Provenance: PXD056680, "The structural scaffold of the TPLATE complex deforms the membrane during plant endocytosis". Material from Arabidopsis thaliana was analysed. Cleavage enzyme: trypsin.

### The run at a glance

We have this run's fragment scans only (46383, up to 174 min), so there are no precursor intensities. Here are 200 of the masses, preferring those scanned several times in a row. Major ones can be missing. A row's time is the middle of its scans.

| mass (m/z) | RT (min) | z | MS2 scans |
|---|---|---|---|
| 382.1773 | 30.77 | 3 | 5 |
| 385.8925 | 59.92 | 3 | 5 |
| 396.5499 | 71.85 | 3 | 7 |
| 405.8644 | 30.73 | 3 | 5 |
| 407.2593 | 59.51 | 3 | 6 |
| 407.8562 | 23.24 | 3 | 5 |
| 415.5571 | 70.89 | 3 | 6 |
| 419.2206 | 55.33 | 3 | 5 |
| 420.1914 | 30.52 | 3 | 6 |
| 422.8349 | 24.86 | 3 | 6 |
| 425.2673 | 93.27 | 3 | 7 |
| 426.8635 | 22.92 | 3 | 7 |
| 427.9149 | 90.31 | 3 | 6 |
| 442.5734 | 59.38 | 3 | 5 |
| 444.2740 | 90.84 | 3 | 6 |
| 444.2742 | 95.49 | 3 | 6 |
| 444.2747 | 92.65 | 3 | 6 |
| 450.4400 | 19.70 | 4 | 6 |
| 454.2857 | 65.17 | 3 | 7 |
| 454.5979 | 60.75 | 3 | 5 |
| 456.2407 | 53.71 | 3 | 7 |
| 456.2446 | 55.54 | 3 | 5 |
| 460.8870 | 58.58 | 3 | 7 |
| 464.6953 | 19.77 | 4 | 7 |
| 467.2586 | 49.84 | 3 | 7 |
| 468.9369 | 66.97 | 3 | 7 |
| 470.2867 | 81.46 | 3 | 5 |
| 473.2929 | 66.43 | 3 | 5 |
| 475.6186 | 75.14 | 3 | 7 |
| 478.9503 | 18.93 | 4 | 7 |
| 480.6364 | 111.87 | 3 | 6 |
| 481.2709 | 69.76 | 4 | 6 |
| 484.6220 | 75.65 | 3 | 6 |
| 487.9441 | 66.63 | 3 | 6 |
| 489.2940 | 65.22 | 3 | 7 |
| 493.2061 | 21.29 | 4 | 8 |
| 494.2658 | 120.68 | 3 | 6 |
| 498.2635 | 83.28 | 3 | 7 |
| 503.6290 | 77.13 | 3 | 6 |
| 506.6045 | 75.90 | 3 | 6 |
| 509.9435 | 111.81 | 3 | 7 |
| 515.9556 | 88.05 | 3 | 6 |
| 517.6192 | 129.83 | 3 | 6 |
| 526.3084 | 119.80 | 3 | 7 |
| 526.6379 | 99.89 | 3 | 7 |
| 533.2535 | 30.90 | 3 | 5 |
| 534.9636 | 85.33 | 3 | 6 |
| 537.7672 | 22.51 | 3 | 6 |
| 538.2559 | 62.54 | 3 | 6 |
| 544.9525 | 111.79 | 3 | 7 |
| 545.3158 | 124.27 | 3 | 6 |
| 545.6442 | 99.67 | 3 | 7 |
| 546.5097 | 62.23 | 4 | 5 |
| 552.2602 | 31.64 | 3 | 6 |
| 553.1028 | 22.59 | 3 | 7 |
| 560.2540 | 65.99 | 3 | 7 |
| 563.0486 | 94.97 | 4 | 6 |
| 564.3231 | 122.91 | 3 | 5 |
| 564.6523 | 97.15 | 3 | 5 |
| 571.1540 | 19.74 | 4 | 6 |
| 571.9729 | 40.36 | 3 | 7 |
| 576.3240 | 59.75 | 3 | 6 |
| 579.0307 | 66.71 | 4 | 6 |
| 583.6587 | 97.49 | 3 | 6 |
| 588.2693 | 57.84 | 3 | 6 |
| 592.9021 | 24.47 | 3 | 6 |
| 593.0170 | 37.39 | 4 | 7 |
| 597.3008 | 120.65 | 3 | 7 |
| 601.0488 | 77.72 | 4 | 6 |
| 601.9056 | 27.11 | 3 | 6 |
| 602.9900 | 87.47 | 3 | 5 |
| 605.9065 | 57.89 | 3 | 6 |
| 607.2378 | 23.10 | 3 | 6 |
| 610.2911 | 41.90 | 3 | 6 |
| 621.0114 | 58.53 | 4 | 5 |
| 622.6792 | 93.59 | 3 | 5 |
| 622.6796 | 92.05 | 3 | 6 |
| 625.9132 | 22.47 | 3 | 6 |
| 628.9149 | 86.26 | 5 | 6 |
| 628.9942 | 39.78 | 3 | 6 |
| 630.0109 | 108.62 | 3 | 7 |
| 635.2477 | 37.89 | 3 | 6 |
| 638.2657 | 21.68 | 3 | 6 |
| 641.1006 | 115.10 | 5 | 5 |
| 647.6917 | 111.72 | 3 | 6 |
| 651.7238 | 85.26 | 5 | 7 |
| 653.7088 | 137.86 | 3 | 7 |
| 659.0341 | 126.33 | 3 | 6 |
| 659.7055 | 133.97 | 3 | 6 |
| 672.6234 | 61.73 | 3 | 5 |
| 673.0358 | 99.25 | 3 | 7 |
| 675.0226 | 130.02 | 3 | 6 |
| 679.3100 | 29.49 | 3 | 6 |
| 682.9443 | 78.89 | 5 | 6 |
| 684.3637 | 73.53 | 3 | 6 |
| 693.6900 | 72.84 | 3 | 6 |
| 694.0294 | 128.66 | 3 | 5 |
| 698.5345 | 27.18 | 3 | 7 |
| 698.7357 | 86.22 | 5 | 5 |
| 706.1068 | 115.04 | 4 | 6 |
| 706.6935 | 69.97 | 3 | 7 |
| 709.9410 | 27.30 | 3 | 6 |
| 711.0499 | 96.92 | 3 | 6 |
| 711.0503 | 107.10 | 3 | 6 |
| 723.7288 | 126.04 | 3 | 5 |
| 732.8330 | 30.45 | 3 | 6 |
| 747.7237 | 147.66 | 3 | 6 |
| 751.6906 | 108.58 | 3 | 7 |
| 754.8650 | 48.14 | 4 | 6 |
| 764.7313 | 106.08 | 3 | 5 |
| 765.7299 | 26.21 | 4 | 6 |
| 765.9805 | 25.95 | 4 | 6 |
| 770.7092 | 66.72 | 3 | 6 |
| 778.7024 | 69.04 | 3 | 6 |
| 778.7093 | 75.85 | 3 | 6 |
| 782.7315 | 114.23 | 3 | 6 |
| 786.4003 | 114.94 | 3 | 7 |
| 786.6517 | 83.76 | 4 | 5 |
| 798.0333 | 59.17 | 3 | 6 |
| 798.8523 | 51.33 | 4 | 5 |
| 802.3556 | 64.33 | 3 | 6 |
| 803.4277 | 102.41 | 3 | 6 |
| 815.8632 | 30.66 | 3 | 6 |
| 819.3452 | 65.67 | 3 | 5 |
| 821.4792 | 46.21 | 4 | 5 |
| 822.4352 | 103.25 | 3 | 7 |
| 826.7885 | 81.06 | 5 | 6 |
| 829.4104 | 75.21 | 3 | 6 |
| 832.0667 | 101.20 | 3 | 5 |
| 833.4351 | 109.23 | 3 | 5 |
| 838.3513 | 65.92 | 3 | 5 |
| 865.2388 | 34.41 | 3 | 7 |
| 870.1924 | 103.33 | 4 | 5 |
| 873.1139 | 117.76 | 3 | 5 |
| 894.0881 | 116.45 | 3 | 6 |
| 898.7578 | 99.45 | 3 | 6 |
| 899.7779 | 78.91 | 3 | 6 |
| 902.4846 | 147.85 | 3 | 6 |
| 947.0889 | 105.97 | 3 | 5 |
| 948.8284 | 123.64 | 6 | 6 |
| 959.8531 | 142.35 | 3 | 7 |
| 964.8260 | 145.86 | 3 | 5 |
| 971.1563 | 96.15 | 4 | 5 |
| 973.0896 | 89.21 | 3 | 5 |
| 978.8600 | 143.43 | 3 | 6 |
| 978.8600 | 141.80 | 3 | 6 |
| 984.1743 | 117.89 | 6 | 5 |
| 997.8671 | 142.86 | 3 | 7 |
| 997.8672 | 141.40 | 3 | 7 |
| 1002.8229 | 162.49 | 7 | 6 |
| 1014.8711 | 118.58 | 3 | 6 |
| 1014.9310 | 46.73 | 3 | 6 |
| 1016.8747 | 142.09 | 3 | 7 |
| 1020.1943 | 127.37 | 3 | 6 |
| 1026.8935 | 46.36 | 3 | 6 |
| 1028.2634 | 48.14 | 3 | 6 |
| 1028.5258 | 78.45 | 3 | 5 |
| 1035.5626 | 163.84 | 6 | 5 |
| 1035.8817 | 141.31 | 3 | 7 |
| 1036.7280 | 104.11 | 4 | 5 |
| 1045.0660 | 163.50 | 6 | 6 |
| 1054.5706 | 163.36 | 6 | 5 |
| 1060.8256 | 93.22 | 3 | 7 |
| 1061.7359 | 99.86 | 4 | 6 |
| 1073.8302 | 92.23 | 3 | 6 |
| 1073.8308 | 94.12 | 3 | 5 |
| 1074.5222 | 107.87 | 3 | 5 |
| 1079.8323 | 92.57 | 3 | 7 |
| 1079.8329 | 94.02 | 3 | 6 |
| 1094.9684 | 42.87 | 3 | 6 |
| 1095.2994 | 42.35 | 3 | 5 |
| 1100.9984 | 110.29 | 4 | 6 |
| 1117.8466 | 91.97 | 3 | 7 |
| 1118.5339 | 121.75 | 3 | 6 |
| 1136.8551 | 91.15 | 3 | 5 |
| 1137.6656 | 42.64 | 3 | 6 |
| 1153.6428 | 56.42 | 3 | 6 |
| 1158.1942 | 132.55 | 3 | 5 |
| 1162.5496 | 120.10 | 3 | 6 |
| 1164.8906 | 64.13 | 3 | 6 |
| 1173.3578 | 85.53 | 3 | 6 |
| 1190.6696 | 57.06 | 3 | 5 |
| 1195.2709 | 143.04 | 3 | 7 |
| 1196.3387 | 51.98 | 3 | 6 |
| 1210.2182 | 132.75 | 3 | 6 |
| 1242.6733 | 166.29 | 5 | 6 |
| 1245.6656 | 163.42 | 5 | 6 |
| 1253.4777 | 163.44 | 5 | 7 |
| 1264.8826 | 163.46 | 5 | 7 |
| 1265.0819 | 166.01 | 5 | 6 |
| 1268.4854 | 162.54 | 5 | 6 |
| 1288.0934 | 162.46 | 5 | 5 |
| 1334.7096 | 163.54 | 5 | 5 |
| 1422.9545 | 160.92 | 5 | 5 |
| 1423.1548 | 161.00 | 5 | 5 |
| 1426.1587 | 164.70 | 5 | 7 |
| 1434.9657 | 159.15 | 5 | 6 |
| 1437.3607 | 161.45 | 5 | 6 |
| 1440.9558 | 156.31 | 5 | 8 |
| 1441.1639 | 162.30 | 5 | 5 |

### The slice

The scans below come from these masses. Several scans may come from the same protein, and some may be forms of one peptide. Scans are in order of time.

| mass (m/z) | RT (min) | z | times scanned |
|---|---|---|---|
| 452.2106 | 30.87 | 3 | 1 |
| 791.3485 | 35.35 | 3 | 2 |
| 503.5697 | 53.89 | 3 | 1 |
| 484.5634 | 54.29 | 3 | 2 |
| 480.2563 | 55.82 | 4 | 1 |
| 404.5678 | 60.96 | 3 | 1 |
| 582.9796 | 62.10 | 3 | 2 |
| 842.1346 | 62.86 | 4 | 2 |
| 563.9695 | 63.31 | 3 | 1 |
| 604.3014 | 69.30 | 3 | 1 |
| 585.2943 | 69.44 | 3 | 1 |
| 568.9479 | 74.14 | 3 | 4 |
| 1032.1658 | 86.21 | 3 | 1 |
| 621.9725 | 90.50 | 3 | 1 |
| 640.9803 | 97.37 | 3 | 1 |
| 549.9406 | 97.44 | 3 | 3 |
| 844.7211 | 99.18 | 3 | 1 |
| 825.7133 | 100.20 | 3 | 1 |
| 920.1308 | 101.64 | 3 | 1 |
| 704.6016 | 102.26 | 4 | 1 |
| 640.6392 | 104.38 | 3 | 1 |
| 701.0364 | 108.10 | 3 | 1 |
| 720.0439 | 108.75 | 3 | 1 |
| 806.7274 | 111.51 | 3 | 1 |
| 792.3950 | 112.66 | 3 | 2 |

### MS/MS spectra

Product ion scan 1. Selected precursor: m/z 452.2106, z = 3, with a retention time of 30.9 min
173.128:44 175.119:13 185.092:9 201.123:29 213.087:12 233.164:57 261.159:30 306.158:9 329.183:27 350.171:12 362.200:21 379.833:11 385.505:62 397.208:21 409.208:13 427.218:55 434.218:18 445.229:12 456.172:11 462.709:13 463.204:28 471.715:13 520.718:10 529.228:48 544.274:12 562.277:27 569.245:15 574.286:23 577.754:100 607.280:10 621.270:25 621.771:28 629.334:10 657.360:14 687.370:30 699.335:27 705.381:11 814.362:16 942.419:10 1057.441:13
Shortlist:
* LSPDQDHQQMR: near certain
Source protein: Regulator of Vps4 activity in the MVB pathway protein (AN1_LOCUS3453, A0A654EF48)
Peak annotations: y9(2+) (577.754), y9(3+) (385.505), y8(2+) (529.228), a2 (173.128), b2 (201.123), y10(2+) M+1 (621.771), y7-NH3(2+) (463.204), y4 (562.277), y5 (699.335), y10(2+) (621.270), y3 (434.218), y6 (814.362), y9-NH3(2+) (569.245), y7(2+) (471.715), y7-H2O(2+) (462.709), y1 (175.119), y8 (1057.441), internal PD (213.087), y5(2+) (350.171), internal PDQD (456.172), y8-NH3(2+) (520.718), y7 (942.419), y2 (306.158), internal SP (185.092)

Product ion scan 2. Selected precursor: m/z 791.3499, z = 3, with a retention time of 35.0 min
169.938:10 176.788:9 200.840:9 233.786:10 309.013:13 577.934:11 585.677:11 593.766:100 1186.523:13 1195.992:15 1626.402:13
Shortlist:
* QFEKLMMYDGESMDSYLER: toss-up
Source protein: Retrovirus-related Pol polyprotein from transposon TNT 1-94-like beta-barrel domain-containing protein (Q9LJC9), if the peptide is right
Peak annotations: b9(2+) (593.766), b9 (1186.523)

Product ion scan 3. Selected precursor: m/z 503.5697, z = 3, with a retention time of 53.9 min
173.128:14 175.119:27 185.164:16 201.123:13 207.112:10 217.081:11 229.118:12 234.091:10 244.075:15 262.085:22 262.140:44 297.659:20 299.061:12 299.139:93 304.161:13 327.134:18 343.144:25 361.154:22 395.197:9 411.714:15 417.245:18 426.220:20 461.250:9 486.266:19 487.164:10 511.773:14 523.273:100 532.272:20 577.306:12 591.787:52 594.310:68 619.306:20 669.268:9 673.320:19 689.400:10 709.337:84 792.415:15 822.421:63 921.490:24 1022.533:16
Shortlist:
* YYC[Carbamidomethyl]TVIDAPGH[Carbamidomethyl]R: likely
Source protein: Elongation factor 1-alpha 1 (A1, P0DH99), if the peptide is right
Peak annotations: y4 (523.273), a2 (299.139), y6 (709.337), y5 (594.310), y7 (822.421), y10(2+) (591.787), y4(2+) (262.140), y1 (175.119), internal C[Carbamidomethyl]TV-H2O (343.144), y8 (921.490), internal C[Carbamidomethyl]T (262.085), internal C[Carbamidomethyl]TV (361.154), y5(2+) (297.659), y3 (426.220), y11(2+) (673.320), b2 (327.134), y9 (1022.533), internal C[Carbamidomethyl]T-H2O (244.075), y7(2+) (411.714), internal TV-CO (173.128), y9(2+) (511.773), internal TV (201.123), internal ID (229.118), internal C[Carbamidomethyl]T-CO (234.091), b3 (487.164), y8(2+) (461.250), b5-H2O (669.268)

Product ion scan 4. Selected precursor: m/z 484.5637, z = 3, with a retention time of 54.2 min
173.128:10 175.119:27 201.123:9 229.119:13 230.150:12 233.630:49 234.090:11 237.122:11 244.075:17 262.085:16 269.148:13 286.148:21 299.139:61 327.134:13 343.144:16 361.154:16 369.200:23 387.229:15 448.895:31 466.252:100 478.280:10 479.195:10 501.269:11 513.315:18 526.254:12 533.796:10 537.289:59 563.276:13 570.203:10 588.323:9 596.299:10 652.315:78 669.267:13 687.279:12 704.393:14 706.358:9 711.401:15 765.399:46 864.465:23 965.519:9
Shortlist:
* YYC[Carbamidomethyl]TVIDAPGHR: near certain
Source protein: Elongation factor 1-alpha 1 (A1, P0DH99)
Peak annotations: y4 (466.252), y6 (652.315), a2 (299.139), y5 (537.289), y4(2+) (233.630), y7 (765.399), y1 (175.119), y3 (369.200), y8 (864.465), internal C[Carbamidomethyl]T-H2O (244.075), internal C[Carbamidomethyl]TV-H2O (343.144), internal C[Carbamidomethyl]TV (361.154), internal C[Carbamidomethyl]T (262.085), y10(2+) (563.276), internal ID (229.119), y5(2+) (269.148), b5-H2O (669.267), b2 (327.134), b5 (687.279), internal C[Carbamidomethyl]T-CO (234.090), b4-H2O (570.203), internal TV-CO (173.128), y9 (965.519), internal TV (201.123)

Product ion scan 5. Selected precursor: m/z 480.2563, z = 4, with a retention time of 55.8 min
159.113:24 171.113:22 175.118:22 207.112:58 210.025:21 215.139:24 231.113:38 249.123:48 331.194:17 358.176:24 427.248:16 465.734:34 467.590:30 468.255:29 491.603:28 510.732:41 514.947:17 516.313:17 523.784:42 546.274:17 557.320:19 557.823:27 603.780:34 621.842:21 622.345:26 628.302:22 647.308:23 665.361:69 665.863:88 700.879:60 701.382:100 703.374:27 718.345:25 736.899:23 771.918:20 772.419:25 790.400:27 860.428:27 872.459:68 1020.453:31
Shortlist:
* EFVAAASELKPDSGVNRK: very likely
Source protein: Regulator of Vps4 activity in the MVB pathway protein (AN1_LOCUS3453, A0A654EF48)
Peak annotations: y13(2+) M+1 (701.382), y12(2+) M+1 (665.863), y12(2+) (665.361), y8 (872.459), y13(2+) (700.879), a2 (249.123), b10(2+) (523.784), y13(3+) (467.590), y11(2+) M+1 (622.345), y15(2+) M+1 (772.419), b3-H2O (358.176), y11(2+) (621.842), y15(2+) (771.918), y10(2+) (557.320), y15(3+) (514.947)

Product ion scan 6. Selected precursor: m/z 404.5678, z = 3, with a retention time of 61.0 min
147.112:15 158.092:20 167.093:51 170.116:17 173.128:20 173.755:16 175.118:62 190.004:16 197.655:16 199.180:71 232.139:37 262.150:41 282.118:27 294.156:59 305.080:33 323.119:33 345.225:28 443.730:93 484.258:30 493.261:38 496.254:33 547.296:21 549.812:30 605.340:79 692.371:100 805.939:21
Shortlist:
* LLVH[Carbamidomethyl]SPYIGR: very likely
Source protein: hypothetical protein (At1g51580, A0A178WDD2)
Peak annotations: y6 (692.371), y7(2+) (443.730), y5 (605.340), a2 (199.180), y1 (175.118), internal VH[Carbamidomethyl] (294.156), y8(2+) (493.261), y2 (232.139), y9(2+) (549.812), y8-H2O(2+) (484.258), y3 (345.225), internal H[Carbamidomethyl]S (282.118), y1-NH3 (158.092)

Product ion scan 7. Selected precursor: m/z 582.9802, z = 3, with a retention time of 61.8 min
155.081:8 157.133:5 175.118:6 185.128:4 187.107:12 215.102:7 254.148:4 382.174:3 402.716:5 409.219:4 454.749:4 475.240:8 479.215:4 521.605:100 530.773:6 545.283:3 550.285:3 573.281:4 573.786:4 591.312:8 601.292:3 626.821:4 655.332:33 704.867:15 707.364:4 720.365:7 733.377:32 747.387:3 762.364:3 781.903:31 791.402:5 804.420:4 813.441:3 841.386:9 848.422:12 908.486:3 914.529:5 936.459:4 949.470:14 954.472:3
Shortlist:
* IAPGVGANLLGQH[Carbamidomethyl]SAER: toss-up
* IAPGVGANLLGQHSAE[Carbamidomethyl]R: long shot
The fragments leave the site open.
Source protein: Splicing factor 3B subunit 4 (Q8LAF1), if the peptide is right
Peak annotations (top candidate): y15(3+) (521.605), y12(2+) (655.332), y14(2+) (733.377), y15(2+) (781.903), y13(2+) (704.867), y7 (841.386), y1 (175.118), a2 (157.133), b2 (185.128), internal PGV (254.148), y11(2+) (626.821), y8-H2O (936.459), y8 (954.472), y16(3+) (545.283)

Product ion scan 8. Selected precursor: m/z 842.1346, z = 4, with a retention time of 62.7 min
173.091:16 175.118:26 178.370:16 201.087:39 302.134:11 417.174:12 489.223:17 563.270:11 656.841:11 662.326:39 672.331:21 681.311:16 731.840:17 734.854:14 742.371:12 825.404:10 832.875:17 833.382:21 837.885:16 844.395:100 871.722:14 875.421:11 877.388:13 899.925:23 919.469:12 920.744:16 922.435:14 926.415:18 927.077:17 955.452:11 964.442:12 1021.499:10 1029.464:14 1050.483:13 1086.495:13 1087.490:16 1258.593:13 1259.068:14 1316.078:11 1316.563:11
Shortlist:
* AETSSLFNSEQNNQQPQTHSSMEKPQFDR: very likely
Source protein: Regulator of Vps4 activity in the MVB pathway protein (AN1_LOCUS3453, A0A654EF48)
Peak annotations: y14(2+) (844.395), y5 (662.326), b2 (201.087), y1 (175.118), y23(3+) (926.415), y12(2+) (731.840), a2 (173.091), y11(2+) (681.311), y18(2+) (1086.495), y22(3+) (877.388), y7 (919.469), b3 (302.134), y14(3+) (563.270)

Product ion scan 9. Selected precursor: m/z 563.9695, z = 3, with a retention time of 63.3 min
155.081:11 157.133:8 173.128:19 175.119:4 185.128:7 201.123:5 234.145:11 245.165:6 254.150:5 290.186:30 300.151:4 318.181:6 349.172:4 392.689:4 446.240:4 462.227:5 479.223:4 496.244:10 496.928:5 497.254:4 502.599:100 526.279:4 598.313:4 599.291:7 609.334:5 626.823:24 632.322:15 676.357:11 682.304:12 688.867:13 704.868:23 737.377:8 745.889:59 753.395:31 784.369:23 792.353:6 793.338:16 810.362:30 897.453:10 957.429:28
Shortlist:
* IAPGVGANLLGQHSAER: very likely
Source protein: Splicing factor 3B subunit 4 (Q8LAF1)
Peak annotations: y15(3+) (502.599), y15(2+) (753.395), y12(2+) (626.823), y7 (784.369), y14(2+) (704.868), y13(2+) (676.357), y8 (897.453), a2 (157.133), b2 (185.128), y5 (599.291), y4 (462.227), internal PGV (254.150), y5(2+) (300.151), y9-NH3(2+) (497.254), y16(3+) (526.279), y1 (175.119), y7(2+) (392.689), y11(2+) (598.313)

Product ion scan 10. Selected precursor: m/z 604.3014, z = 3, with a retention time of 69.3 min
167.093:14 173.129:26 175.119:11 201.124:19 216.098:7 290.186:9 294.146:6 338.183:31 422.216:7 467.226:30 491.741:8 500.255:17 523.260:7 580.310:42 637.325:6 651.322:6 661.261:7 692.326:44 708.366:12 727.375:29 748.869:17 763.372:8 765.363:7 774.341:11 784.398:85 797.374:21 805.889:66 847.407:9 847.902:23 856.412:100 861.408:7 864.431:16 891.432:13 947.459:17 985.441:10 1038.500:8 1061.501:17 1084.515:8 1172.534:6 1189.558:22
Shortlist:
* VTNLH[Carbamidomethyl]QNYGFIEYR: very likely
Source protein: Splicing factor 3B subunit 4 (Q8LAF1)
Peak annotations: y13(2+) (856.412), y6 (784.398), y12(2+) (805.889), y10(2+) (692.326), y4 (580.310), y2 (338.183), y3 (467.226), y5 (727.375), a2 (173.129), y13-NH3(2+) (847.902), y9 (1189.558), y12-NH3(2+) (797.374), b2 (201.124), y11(2+) (748.869), y8 (1061.501), y7 (947.459), b7 (864.431), y1 (175.119), b7-NH3 (847.407), b9 (1084.515), internal NLH[Carbamidomethyl] (422.216), internal TN (216.098), internal TNLH[Carbamidomethyl] (523.260), y9-NH3 (1172.534)

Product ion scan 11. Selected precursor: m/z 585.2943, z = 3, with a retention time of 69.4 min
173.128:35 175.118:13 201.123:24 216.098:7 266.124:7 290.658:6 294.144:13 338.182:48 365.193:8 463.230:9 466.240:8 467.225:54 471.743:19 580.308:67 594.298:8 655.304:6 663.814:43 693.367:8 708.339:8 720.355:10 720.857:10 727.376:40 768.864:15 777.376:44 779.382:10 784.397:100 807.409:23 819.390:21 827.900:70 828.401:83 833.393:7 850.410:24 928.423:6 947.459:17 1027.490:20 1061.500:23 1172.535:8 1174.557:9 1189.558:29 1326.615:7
Against scan 10, the neutral mass is about 57.02 Da lighter. Recurring here: scan 10's y2, y3, y4, y5, y6, y7, y8 and y9. Moved by the same mass, divided by the ion's charge: scan 10's b7 to 807.409, b9 to 1027.490, y10(2+) to 663.814, y11(2+) to 720.355, y12(2+) to 777.376.
Shortlist:
* VTNLHQNYGFIEYR: near certain
Source protein: Splicing factor 3B subunit 4 (Q8LAF1)
Peak annotations: y6 (784.397), y13(2+) M+1 (828.401), y13(2+) (827.900), y4 (580.308), y3 (467.225), y2 (338.182), y12(2+) (777.376), y10(2+) (663.814), y5 (727.376), a2 (173.128), y9 (1189.558), b2 (201.123), y8 (1061.500), b7 (807.409), y13-NH3(2+) (819.390), b9 (1027.490), y7 (947.459), y12-NH3(2+) (768.864), y1 (175.118), y11(2+) M+1 (720.857), y11(2+) (720.355), b10 (1174.557), internal TNLH (466.240), internal NLH (365.193), y9-NH3 (1172.535), b6 (693.367), internal TN (216.098), internal HQ (266.124), y10 (1326.615), y10-NH3(2+) (655.304), y4(2+) (290.658)

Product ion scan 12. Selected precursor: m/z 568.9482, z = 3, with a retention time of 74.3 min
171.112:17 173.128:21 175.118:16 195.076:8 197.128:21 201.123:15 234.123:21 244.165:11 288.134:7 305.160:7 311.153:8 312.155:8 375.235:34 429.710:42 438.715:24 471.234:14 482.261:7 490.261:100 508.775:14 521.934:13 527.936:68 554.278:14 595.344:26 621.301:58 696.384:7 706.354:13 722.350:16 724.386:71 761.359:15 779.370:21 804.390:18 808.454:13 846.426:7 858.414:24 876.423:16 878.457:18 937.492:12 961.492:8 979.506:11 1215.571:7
Shortlist:
* AVLMDLE[Carbamidomethyl]PGTMDSLR: long shot
* [Carbamidomethyl]-AVLMDLEPGTMDSLR: long shot
* [Carbamidomethyl]-AVLMDLEPGTMDSIR: long shot
* AVLMD[Carbamidomethyl]LEPGTMDSLR: long shot
Source protein: Tubulin beta-9 chain (TUBB9, P29517) (or a close relative), if the peptide is right
Peak annotations (top candidate): y4 (490.261), y5 (621.301), y8-H2O(2+) (429.710), y3 (375.235), y8(2+) (438.715), y8-H2O (858.414), y7 (779.370), internal SL-CO (173.128), b2 (171.112), y1 (175.118), y8 (876.423), y6 (722.350), y7-H2O (761.359), internal SL (201.123), y5(2+) (311.153), b11 (1215.571)

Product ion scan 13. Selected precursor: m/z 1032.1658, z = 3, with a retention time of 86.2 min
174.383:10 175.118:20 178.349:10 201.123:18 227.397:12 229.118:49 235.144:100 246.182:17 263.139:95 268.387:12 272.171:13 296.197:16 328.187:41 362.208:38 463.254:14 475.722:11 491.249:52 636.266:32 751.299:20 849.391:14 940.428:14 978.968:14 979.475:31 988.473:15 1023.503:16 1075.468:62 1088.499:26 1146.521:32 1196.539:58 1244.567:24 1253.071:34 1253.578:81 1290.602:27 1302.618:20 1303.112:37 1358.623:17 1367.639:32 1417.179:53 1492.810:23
Shortlist:
* YVVEVLTDAQVYSEHASKPNIDC[Carbamidomethyl]DDVK: very likely
Source protein: Transcription initiation factor TFIID subunit 9 (TAF9, Q9SYH2)
Peak annotations: a2 (235.144), b2 (263.139), y22(2+) M+1 (1253.578), y9 (1075.468), y21(2+) (1196.539), b4 (491.249), internal VE (229.118), internal VVE (328.187), b3 (362.208), y23(2+) M+1 (1303.112), y22(2+) (1253.071), y5 (636.266), b24(2+) (1367.639), y11 (1290.602), y19(2+) (1088.499), y22-NH3(2+) (1244.567), y23(2+) (1302.618), y6 (751.299), internal VE-CO (201.123), y2 (246.182), b24-H2O(2+) (1358.623), a4 (463.254)

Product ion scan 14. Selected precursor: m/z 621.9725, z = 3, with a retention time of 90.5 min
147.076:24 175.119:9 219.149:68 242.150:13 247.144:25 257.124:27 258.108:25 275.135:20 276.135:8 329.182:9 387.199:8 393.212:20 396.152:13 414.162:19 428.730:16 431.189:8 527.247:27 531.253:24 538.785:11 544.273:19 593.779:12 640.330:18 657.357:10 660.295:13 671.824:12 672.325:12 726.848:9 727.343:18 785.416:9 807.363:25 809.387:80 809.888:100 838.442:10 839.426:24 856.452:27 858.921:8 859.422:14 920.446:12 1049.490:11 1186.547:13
Shortlist:
* FVFQGVHEIFEGSPDR: near certain
Source protein: At1g15730/F7H2_7 (At1g15730, Q9LMR1)
Peak annotations: y14(2+) M+1 (809.888), y14(2+) (809.387), a2 (219.149), y5-H2O(2+) (257.124), y7 (807.363), b2 (247.144), y5 (531.253), y13-NH3(2+) (727.343), y15(2+) M+1 (859.422), y10 (1186.547), y6 (660.295), y10(2+) (593.779), y8 (920.446), y12(2+) M+1 (672.325), y12(2+) (671.824), y9 (1049.490), y13-H2O(2+) (726.848), y1 (175.119), internal FQ (276.135), y3 (387.199), y15(2+) (858.921)

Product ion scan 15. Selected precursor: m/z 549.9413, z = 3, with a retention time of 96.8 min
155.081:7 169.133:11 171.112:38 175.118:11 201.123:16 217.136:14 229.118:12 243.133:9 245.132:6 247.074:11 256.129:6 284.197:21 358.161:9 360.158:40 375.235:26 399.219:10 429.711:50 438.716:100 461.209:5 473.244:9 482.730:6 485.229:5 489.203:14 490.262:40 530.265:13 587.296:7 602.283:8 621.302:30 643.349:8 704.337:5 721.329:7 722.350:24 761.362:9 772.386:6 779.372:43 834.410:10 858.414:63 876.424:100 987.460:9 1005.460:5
Shortlist:
* AVLMDLEPGTMDSLR: toss-up
* AVLMDLEPGTMDSIR: toss-up
Mass alone cannot separate the I and L versions.
Source protein: Tubulin beta-9 chain (TUBB9, P29517) (or a close relative)
Peak annotations (top candidate): y8 (876.424), y8(2+) (438.716), y8-H2O (858.414), y8-H2O(2+) (429.711), y7 (779.372), internal LMD (360.158), y4 (490.262), b2 (171.112), y5 (621.302), y3 (375.235), y6 (722.350), b3 (284.197), internal SL (201.123), internal MDLE (489.203), internal LM-CO (217.136), b5 (530.265), internal DL (229.118), y1 (175.118), internal MD (247.074), y7-H2O (761.362), internal DLE (358.161), y9-H2O (987.460), internal LE (243.133), internal LMDL (473.244), b6 (643.349), internal PG (155.081), internal LM (245.132), internal PGT (256.129), b7 (772.386), y9 (1005.460), y6-H2O (704.337)

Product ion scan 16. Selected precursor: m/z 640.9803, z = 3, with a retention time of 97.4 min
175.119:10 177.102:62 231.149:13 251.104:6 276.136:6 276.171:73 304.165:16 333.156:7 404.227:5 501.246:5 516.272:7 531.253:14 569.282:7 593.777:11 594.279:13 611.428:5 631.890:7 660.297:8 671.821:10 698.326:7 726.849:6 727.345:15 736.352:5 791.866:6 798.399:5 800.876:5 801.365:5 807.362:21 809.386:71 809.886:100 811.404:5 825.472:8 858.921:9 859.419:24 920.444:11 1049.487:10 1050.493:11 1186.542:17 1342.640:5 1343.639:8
Against scan 14, this peptide measures about 57.02 Da heavier. The peaks in common include scan 14's y7, y8, y9, y10, y10(2+), y12(2+), y14(2+) and y15(2+). Shifted by that mass: scan 14's b2 to 304.165.
Shortlist:
* [Carbamidomethyl]-FVFQGVHEIFEGSPDR: likely
Source protein: At1g15730/F7H2_7 (At1g15730, Q9LMR1), if the peptide is right
Peak annotations: y14(2+) M+1 (809.886), a2 (276.171), y14(2+) (809.386), a1 (177.102), y7 (807.362), y10 (1186.542), b2 (304.165), y13-NH3(2+) (727.345), y5 (531.253), y10(2+) M+1 (594.279), y10(2+) (593.777), y9 M+1 (1050.493), y8 (920.444), y9 (1049.487), y12(2+) (671.821), y1 (175.119), y15(2+) (858.921), y6 (660.297), y12 M+1 (1343.639), internal FQG (333.156), y13-H2O(2+) (726.849), internal FQ (276.136), b8(2+) (501.246), y12 (1342.640), y14-NH3(2+) (800.876)

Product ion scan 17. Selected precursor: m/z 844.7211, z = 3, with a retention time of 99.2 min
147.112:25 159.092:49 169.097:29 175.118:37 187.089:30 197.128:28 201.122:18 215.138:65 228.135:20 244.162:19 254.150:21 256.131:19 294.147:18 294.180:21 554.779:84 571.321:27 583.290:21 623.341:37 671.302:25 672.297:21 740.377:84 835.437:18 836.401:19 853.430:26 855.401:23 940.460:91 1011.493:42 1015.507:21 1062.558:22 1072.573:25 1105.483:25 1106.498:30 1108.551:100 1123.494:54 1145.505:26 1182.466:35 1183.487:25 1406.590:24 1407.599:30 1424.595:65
Shortlist:
* EIAEEH[Carbamidomethyl]ELDWDPASTETDLFK: long shot
* EIAEE[Carbamidomethyl]HELDWDPASTETDLFK: long shot
* EIAE[Carbamidomethyl]EHELDWDPASTETDLFK: long shot
* EIAEEHE[Carbamidomethyl]LDWDPASTETDLFK: long shot
The fragments leave the site open.
Source protein: Regulator of Vps4 activity in the MVB pathway protein (AN1_LOCUS3453, A0A654EF48), if the peptide is right
Peak annotations (top candidate): y10 (1108.551), y8 (940.460), y10(2+) (554.779), b11 (1424.595), a2 (215.138), b9 (1123.494), imm(W) (159.092), y9 (1011.493), y5 (623.341), b11-H2O M+1 (1407.599), internal PA (169.097), y19(2+) (1145.505), y7 (853.430), b9-H2O (1105.483), y1 (147.112), b11-H2O (1406.590), y2 (294.180), internal PAS (256.131), y7-NH3 (836.401)

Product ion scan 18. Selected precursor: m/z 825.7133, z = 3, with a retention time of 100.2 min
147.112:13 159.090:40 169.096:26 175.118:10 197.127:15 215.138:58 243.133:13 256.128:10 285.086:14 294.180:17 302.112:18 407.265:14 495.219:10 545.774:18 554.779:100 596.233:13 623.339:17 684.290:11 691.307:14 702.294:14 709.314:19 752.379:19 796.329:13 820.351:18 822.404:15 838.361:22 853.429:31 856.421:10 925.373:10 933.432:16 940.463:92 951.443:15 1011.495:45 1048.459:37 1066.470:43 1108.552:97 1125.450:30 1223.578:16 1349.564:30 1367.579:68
Shortlist:
* EIAEEHELDWDPASTETDLFK: near certain
Source protein: Regulator of Vps4 activity in the MVB pathway protein (AN1_LOCUS3453, A0A654EF48)
Peak annotations: y10(2+) (554.779), y10 (1108.552), y8 (940.463), b11 (1367.579), a2 (215.138), y9 (1011.495), b9 (1066.470), imm(W) (159.090), b9-H2O (1048.459), y7 (853.429), b11-H2O (1349.564), internal PA (169.096), b7 (838.361), y6 (752.379), b6 (709.314), y10-H2O(2+) (545.774), b7-H2O (820.351), internal DW (302.112), y5 (623.339), y2 (294.180), b8-H2O (933.432), y11 (1223.578), b8 (951.443), y3 (407.265), b6-H2O (691.307), b2 (243.133), y1 (147.112), b11(2+) (684.290), internal PAS (256.128), internal HELD (495.219)

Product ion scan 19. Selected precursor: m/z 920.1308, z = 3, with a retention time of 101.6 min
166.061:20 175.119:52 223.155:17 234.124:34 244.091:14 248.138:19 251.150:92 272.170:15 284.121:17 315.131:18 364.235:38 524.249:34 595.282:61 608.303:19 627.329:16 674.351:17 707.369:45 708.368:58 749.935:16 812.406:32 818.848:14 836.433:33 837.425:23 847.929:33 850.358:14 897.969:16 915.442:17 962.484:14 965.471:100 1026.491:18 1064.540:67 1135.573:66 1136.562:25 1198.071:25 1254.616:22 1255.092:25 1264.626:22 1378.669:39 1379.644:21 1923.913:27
Shortlist:
* LHLDEVKPEGYVNEAVEQIAYADR: near certain
Source protein: At1g15730/F7H2_7 (At1g15730, Q9LMR1)
Peak annotations: y8 (965.471), b2 (251.150), y9 (1064.540), y10 (1135.573), y5 (595.282), y6 (708.368), y1 (175.119), b6 (707.369), y12 (1378.669), b3 (364.235), y4 (524.249), y7 (836.433), b15(2+) (847.929), b14(2+) (812.406), y17 (1923.913), y21(2+) (1198.071), y11 (1264.626), y22(2+) (1254.616), b5 (608.303), internal NEA (315.131), y18(2+) (1026.491), a2 (223.155), internal NE (244.091)

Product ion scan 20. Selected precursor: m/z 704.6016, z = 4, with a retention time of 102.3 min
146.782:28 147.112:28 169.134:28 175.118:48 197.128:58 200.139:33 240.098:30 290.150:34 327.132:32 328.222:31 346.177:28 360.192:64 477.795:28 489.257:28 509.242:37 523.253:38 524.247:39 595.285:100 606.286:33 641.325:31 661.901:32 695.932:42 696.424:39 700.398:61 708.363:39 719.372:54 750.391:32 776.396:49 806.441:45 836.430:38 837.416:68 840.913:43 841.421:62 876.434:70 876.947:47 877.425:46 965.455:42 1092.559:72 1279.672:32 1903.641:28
Shortlist: no confident match

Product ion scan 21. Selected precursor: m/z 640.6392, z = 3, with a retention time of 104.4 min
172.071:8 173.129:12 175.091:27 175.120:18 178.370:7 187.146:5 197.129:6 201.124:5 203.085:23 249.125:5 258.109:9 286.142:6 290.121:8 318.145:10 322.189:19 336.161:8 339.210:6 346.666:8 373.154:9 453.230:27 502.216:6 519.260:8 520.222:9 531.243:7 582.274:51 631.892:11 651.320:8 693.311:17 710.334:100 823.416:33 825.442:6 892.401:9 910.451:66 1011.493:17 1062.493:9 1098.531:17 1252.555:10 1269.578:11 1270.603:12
Shortlist:
* MASTFIGNSTSIQEMFR: near certain
Source protein: Tubulin beta-9 chain (TUBB9, P29517) (or a close relative)
Peak annotations: y5 (710.334), y7 (910.451), y4 (582.274), y6 (823.416), y3 (453.230), a2 (175.091), b2 (203.085), y2 (322.189), y1 (175.120), y8 (1011.493), y5-NH3 (693.311), y9 (1098.531), internal SI-CO (173.129), b4-H2O (373.154), b5-H2O (520.222), internal QE (258.109), internal GN (172.071), b6 (651.320), y5-H2O(2+) (346.666), b3 (290.121), internal TF (249.125), internal SI (201.124)

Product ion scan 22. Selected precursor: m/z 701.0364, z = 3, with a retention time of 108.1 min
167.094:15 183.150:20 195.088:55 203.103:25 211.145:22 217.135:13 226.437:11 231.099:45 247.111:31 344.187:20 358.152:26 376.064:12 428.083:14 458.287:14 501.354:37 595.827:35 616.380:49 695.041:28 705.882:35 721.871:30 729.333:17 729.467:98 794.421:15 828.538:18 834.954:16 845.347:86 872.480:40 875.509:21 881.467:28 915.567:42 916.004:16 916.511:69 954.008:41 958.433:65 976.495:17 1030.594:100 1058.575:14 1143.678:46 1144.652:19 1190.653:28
Shortlist:
* GHYTEGAELIDSVLDVVRK: near certain
Source protein: Tubulin beta-9 chain (TUBB9, P29517) (or a close relative)
Peak annotations: y9 (1030.594), y6 (729.467), b8 (845.347), b9 (958.433), b2 (195.088), y5 (616.380), y10 (1143.678), internal TE (231.099), y8 (915.567), y17(2+) (954.008), y16(2+) (872.480), y4 (501.354), parent-H2O(3+) (695.041), b3 (358.152), internal TE-CO (203.103), y7 (828.538), a2 (167.094), y8(2+) (458.287)

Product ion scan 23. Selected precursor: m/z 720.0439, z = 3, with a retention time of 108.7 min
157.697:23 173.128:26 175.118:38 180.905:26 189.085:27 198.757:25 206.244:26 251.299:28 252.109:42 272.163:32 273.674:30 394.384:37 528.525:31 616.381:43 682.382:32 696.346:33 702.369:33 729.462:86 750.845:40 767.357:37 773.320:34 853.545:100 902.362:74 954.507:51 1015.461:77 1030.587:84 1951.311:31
Shortlist:
* GH[Carbamidomethyl]YTEGAELIDSVLDVVRK: long shot
* [Carbamidomethyl]-GHYTEGAELIDSVLDVVRK: long shot
The fragments leave the site open.
Source protein: Tubulin beta-9 chain (TUBB9, P29517) (or a close relative), if the peptide is right
Peak annotations (top candidate): y6 (729.462), y9 (1030.587), b9 (1015.461), b8 (902.362), y5 (616.381), b2 (252.109), b7 (773.320)

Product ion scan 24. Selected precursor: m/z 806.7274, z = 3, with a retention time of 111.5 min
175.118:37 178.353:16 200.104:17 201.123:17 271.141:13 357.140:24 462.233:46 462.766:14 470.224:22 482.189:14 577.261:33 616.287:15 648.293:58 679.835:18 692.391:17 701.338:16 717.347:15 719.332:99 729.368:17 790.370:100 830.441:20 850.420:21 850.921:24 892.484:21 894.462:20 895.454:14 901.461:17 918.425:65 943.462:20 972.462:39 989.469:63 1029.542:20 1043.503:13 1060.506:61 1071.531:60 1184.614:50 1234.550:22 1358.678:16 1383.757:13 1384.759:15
Shortlist: unidentified

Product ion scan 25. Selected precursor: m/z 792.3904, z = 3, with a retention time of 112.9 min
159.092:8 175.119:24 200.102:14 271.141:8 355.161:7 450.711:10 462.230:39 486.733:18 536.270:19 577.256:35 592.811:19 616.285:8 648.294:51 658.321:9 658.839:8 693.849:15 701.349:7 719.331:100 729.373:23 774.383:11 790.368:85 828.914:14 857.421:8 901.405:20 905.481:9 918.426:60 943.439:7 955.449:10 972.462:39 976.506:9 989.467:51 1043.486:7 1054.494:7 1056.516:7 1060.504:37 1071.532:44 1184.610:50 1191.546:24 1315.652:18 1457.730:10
Shortlist:
* KISDGDLQDVLMAAQAAADSAER: near certain
Source protein: Regulator of Vps4 activity in the MVB pathway protein (AN1_LOCUS3453, A0A654EF48)
Peak annotations: y7 (719.331), y8 (790.368), y9 (918.426), y6 (648.294), y10 (989.467), b11 (1184.610), b10 (1071.532), y4 (462.230), b9 (972.462), y11 (1060.504), y5 (577.256), y1 (175.119), y12 (1191.546), b7 (729.373), y9-NH3 (901.405), b11(2+) (592.811), b10(2+) (536.270), b12 (1315.652), b9(2+) (486.733), b13(2+) (693.849), b16(2+) (828.914), internal AQ (200.102), y9-H2O(2+) (450.711), b14 (1457.730), internal AAQ (271.141), b10-NH3 (1054.494)

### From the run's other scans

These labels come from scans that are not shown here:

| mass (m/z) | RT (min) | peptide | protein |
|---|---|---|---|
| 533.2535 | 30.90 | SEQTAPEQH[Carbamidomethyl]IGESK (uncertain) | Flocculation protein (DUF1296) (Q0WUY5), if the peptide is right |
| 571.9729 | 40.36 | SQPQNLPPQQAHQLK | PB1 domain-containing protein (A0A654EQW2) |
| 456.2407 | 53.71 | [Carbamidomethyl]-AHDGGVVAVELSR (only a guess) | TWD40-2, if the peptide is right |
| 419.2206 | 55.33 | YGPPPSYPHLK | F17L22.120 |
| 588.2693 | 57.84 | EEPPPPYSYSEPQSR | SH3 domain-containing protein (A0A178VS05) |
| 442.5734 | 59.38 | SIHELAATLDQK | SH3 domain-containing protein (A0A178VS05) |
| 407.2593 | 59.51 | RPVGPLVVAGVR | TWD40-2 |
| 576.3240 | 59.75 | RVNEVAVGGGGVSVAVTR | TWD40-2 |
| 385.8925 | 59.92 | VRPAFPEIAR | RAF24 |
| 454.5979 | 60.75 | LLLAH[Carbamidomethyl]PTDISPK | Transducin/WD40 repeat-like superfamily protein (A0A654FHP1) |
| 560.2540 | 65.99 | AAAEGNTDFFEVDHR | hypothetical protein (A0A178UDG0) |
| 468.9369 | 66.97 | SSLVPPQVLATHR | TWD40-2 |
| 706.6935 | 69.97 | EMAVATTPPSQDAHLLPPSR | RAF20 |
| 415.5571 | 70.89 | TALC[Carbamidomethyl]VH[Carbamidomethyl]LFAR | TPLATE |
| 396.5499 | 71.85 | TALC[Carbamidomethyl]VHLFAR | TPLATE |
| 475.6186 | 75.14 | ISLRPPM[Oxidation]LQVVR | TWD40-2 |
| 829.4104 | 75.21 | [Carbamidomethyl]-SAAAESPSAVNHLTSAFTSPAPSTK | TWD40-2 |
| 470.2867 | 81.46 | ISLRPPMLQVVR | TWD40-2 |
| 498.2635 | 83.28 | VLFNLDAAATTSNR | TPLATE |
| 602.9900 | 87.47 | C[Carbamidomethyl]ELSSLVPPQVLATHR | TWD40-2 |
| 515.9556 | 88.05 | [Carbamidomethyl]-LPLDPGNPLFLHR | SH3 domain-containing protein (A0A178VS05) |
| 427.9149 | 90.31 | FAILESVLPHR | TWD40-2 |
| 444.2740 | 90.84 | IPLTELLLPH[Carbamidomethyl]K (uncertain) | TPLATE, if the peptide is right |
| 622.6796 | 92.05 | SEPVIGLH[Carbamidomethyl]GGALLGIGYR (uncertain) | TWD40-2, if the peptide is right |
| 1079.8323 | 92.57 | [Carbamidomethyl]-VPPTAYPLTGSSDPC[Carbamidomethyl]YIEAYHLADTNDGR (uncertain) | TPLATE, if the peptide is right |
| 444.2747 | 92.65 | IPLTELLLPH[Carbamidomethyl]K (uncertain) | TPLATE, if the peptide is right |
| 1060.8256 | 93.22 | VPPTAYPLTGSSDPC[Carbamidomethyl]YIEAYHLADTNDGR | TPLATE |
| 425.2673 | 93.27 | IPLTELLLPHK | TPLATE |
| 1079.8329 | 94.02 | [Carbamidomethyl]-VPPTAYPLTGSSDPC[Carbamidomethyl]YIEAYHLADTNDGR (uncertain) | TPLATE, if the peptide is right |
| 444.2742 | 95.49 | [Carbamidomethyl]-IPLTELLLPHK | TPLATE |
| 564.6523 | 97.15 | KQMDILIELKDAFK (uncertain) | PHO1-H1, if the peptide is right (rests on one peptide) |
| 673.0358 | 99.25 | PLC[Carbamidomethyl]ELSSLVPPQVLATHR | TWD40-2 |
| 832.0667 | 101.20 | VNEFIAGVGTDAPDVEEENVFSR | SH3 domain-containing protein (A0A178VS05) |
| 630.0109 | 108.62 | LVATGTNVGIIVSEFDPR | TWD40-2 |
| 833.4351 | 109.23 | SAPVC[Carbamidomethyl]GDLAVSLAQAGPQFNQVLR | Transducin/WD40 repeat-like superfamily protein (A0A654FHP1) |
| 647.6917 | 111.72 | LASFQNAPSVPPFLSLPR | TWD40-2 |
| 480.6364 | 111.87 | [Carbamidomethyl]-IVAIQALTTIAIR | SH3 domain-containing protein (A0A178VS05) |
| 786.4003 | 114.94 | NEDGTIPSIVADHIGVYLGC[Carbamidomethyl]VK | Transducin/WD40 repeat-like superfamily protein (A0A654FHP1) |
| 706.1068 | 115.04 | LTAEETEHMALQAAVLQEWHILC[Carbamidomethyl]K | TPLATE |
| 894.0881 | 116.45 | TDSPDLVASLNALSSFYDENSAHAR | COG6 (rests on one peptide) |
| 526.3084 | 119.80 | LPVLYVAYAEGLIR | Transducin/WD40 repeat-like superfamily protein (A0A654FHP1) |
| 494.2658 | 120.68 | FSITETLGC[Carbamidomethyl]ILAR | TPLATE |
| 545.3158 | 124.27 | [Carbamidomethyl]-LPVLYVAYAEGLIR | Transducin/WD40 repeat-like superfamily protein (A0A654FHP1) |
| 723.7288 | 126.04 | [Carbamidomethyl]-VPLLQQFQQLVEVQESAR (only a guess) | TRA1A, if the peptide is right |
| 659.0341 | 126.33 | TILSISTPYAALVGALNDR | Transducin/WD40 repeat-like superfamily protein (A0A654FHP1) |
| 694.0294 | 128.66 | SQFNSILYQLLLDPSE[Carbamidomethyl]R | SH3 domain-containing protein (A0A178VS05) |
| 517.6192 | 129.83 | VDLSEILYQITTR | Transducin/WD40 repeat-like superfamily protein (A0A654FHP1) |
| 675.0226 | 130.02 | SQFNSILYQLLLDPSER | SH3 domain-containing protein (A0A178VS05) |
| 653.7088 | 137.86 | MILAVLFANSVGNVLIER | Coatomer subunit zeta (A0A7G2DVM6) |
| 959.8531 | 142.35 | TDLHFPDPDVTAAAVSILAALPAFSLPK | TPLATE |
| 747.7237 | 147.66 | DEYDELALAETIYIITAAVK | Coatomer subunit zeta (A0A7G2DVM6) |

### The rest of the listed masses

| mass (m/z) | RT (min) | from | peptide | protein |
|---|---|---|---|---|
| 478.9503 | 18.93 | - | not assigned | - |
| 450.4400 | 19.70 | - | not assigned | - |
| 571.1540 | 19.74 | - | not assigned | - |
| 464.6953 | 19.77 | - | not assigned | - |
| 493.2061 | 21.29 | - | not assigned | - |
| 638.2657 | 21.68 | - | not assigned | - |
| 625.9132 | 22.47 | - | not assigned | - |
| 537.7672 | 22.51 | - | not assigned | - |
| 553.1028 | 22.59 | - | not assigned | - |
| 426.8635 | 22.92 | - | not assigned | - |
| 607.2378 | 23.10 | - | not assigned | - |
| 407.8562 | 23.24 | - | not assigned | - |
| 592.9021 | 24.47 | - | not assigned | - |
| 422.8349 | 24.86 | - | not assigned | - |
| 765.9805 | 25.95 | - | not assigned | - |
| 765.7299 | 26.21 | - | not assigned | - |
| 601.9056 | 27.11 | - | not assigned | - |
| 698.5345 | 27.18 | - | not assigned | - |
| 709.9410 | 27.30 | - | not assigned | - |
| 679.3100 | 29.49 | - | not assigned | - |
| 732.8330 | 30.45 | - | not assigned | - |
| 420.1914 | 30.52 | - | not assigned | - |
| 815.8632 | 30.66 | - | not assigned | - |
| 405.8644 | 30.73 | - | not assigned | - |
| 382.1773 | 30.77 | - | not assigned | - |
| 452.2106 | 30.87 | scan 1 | LSPDQDHQQMR | Regulator of Vps4 activity in the MVB pathway protein (A0A654EF48) |
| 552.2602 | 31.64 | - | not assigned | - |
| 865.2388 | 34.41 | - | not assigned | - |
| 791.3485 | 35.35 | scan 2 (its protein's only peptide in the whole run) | QFEKLMMYDGESMDSYLER (uncertain) | Retrovirus-related Pol polyprotein from transposon TNT 1-94-like beta-barrel domain-containing protein (Q9LJC9), if the peptide is right (rests on one peptide) |
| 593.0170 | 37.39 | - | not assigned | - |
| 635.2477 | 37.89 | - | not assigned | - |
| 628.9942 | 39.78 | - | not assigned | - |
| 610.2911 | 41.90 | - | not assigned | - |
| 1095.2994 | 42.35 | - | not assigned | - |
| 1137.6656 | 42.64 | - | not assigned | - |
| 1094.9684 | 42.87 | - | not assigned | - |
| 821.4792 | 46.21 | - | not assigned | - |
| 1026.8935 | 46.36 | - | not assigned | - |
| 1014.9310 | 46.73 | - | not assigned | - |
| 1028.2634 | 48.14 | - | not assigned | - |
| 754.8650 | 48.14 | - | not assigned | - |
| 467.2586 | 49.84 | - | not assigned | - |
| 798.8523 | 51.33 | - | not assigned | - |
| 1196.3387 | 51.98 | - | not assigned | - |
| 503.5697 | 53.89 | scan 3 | YYC[Carbamidomethyl]TVIDAPGH[Carbamidomethyl]R (uncertain) | A1, if the peptide is right |
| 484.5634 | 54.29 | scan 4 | YYC[Carbamidomethyl]TVIDAPGHR | A1 |
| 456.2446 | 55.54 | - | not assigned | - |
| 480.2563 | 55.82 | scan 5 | EFVAAASELKPDSGVNRK | Regulator of Vps4 activity in the MVB pathway protein (A0A654EF48) |
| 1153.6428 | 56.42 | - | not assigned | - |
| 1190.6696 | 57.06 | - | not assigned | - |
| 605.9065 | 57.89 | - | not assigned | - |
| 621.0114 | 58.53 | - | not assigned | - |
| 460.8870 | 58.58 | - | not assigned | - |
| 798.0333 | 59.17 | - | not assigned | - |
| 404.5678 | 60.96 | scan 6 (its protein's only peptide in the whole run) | LLVH[Carbamidomethyl]SPYIGR | hypothetical protein (A0A178WDD2) (rests on one peptide) |
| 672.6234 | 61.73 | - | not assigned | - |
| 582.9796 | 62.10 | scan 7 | IAPGVGANLLGQH[Carbamidomethyl]SAER (uncertain) | Splicing factor 3B subunit 4 (Q8LAF1), if the peptide is right |
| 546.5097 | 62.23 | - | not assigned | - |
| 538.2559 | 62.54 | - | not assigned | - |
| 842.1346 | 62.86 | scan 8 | AETSSLFNSEQNNQQPQTHSSMEKPQFDR | Regulator of Vps4 activity in the MVB pathway protein (A0A654EF48) |
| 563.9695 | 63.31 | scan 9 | IAPGVGANLLGQHSAER | Splicing factor 3B subunit 4 (Q8LAF1) |
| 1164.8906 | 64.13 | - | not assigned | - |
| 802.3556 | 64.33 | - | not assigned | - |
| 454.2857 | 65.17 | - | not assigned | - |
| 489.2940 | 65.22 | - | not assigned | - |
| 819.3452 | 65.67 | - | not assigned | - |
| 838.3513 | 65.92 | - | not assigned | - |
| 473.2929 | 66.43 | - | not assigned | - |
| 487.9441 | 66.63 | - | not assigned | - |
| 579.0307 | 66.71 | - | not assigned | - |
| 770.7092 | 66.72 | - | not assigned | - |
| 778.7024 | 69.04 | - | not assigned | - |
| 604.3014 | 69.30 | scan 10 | VTNLH[Carbamidomethyl]QNYGFIEYR | Splicing factor 3B subunit 4 (Q8LAF1) |
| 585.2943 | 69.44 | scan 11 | VTNLHQNYGFIEYR | Splicing factor 3B subunit 4 (Q8LAF1) |
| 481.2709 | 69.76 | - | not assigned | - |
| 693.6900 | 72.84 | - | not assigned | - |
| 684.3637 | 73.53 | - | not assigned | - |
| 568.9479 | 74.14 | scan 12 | AVLMDLE[Carbamidomethyl]PGTMDSLR (only a guess) | TUBB9 (or a close relative), if the peptide is right |
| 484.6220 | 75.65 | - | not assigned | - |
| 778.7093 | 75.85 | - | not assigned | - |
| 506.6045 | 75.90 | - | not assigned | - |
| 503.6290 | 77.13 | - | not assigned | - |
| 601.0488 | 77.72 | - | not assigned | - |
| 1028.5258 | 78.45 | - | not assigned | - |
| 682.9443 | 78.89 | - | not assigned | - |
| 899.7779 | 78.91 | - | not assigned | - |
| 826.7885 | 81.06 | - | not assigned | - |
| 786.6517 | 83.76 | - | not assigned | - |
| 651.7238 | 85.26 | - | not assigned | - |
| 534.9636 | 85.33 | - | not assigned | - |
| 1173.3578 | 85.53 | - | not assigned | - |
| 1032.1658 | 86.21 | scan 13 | YVVEVLTDAQVYSEHASKPNIDC[Carbamidomethyl]DDVK | TAF9 |
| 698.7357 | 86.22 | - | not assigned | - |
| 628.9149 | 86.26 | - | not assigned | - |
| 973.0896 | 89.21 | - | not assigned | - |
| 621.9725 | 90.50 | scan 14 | FVFQGVHEIFEGSPDR | At1g15730/F7H2_7 (Q9LMR1) |
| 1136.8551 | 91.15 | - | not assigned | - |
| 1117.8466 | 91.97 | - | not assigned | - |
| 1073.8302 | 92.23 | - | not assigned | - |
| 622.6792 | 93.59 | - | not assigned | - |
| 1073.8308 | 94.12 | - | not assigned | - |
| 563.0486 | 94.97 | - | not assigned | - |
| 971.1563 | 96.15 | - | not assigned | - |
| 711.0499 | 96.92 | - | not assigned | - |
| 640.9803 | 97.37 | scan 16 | [Carbamidomethyl]-FVFQGVHEIFEGSPDR (uncertain) | At1g15730/F7H2_7 (Q9LMR1), if the peptide is right |
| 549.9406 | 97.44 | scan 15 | AVLMDLEPGTMDSLR (I or L uncertain) | TUBB9 (or a close relative) |
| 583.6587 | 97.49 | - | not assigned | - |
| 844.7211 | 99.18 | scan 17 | EIAEEH[Carbamidomethyl]ELDWDPASTETDLFK (only a guess) | Regulator of Vps4 activity in the MVB pathway protein (A0A654EF48), if the peptide is right |
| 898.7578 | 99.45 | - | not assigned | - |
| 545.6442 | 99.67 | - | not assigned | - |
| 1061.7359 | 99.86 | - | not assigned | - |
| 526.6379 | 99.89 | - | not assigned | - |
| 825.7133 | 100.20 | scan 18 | EIAEEHELDWDPASTETDLFK | Regulator of Vps4 activity in the MVB pathway protein (A0A654EF48) |
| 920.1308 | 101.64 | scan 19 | LHLDEVKPEGYVNEAVEQIAYADR | At1g15730/F7H2_7 (Q9LMR1) |
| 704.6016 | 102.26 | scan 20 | not assigned | - |
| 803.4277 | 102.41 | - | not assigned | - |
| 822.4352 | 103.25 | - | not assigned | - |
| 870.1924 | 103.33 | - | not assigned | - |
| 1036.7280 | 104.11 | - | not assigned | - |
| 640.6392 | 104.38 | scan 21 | MASTFIGNSTSIQEMFR | TUBB9 (or a close relative) |
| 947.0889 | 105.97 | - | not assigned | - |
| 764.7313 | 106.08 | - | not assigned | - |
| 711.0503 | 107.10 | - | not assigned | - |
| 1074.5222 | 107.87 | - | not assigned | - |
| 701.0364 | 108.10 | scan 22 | GHYTEGAELIDSVLDVVRK | TUBB9 (or a close relative) |
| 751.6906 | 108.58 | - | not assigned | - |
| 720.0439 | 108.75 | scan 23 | GH[Carbamidomethyl]YTEGAELIDSVLDVVRK (only a guess) | TUBB9 (or a close relative), if the peptide is right |
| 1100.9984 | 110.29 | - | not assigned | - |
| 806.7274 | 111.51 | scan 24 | not assigned | - |
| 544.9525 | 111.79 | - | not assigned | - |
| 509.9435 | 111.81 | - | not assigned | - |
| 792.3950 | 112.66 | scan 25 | KISDGDLQDVLMAAQAAADSAER | Regulator of Vps4 activity in the MVB pathway protein (A0A654EF48) |
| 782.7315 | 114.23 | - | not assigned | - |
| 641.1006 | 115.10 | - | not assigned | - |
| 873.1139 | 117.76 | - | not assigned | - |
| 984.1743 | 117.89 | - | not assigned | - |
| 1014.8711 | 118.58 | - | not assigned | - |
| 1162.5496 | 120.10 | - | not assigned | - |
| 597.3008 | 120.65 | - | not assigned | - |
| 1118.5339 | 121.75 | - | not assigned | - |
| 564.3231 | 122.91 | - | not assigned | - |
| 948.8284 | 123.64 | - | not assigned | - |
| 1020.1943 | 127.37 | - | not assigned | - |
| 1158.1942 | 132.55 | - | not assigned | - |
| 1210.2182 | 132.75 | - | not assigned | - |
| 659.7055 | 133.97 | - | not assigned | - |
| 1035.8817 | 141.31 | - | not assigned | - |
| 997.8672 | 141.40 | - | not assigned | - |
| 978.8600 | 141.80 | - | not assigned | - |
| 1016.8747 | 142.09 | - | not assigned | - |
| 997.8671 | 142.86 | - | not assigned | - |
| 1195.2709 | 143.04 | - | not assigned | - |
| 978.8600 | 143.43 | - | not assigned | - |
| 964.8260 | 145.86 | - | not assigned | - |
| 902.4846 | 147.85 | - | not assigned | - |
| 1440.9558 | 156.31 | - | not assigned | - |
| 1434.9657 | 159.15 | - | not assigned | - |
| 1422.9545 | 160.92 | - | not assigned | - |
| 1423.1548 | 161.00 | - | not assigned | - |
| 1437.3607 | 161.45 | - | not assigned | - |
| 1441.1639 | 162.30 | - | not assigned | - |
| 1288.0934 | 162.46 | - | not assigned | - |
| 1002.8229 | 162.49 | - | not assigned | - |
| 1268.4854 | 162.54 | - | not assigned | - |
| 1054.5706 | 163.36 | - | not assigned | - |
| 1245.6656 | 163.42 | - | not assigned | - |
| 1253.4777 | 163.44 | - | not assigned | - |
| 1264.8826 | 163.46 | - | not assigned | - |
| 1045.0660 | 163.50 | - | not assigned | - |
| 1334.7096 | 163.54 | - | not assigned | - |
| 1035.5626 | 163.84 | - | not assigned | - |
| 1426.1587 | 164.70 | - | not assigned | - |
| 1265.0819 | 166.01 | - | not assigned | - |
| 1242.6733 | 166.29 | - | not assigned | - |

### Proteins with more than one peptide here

- Scans 1, 5, 8, 18 and 25: 5 peptides of Regulator of Vps4 activity in the MVB pathway protein (AN1_LOCUS3453, A0A654EF48). These scans cover residues 136-153, 174-194, 351-373, 438-466 and 569-579 of its 619 residues. Scan 17 may belong here too.
- Scans 9, 10 and 11: 2 peptides of Splicing factor 3B subunit 4 (Q8LAF1). These scans cover residues 5-21 and 61-74 of its 363 residues. Scan 7 may belong here too.
- Scans 14 and 19: 2 peptides of At1g15730/F7H2_7 (At1g15730, Q9LMR1). These scans cover residues 225-248 and 400-415 of its 448 residues. Scan 16 may belong here too.
- Scans 15, 21 and 22: 3 peptides of Tubulin beta-9 chain (TUBB9, P29517). These scans cover residues 63-77, 104-122 and 363-379 of its 444 residues. Each could also come from a close relative. Scans 12 and 23 may belong here too.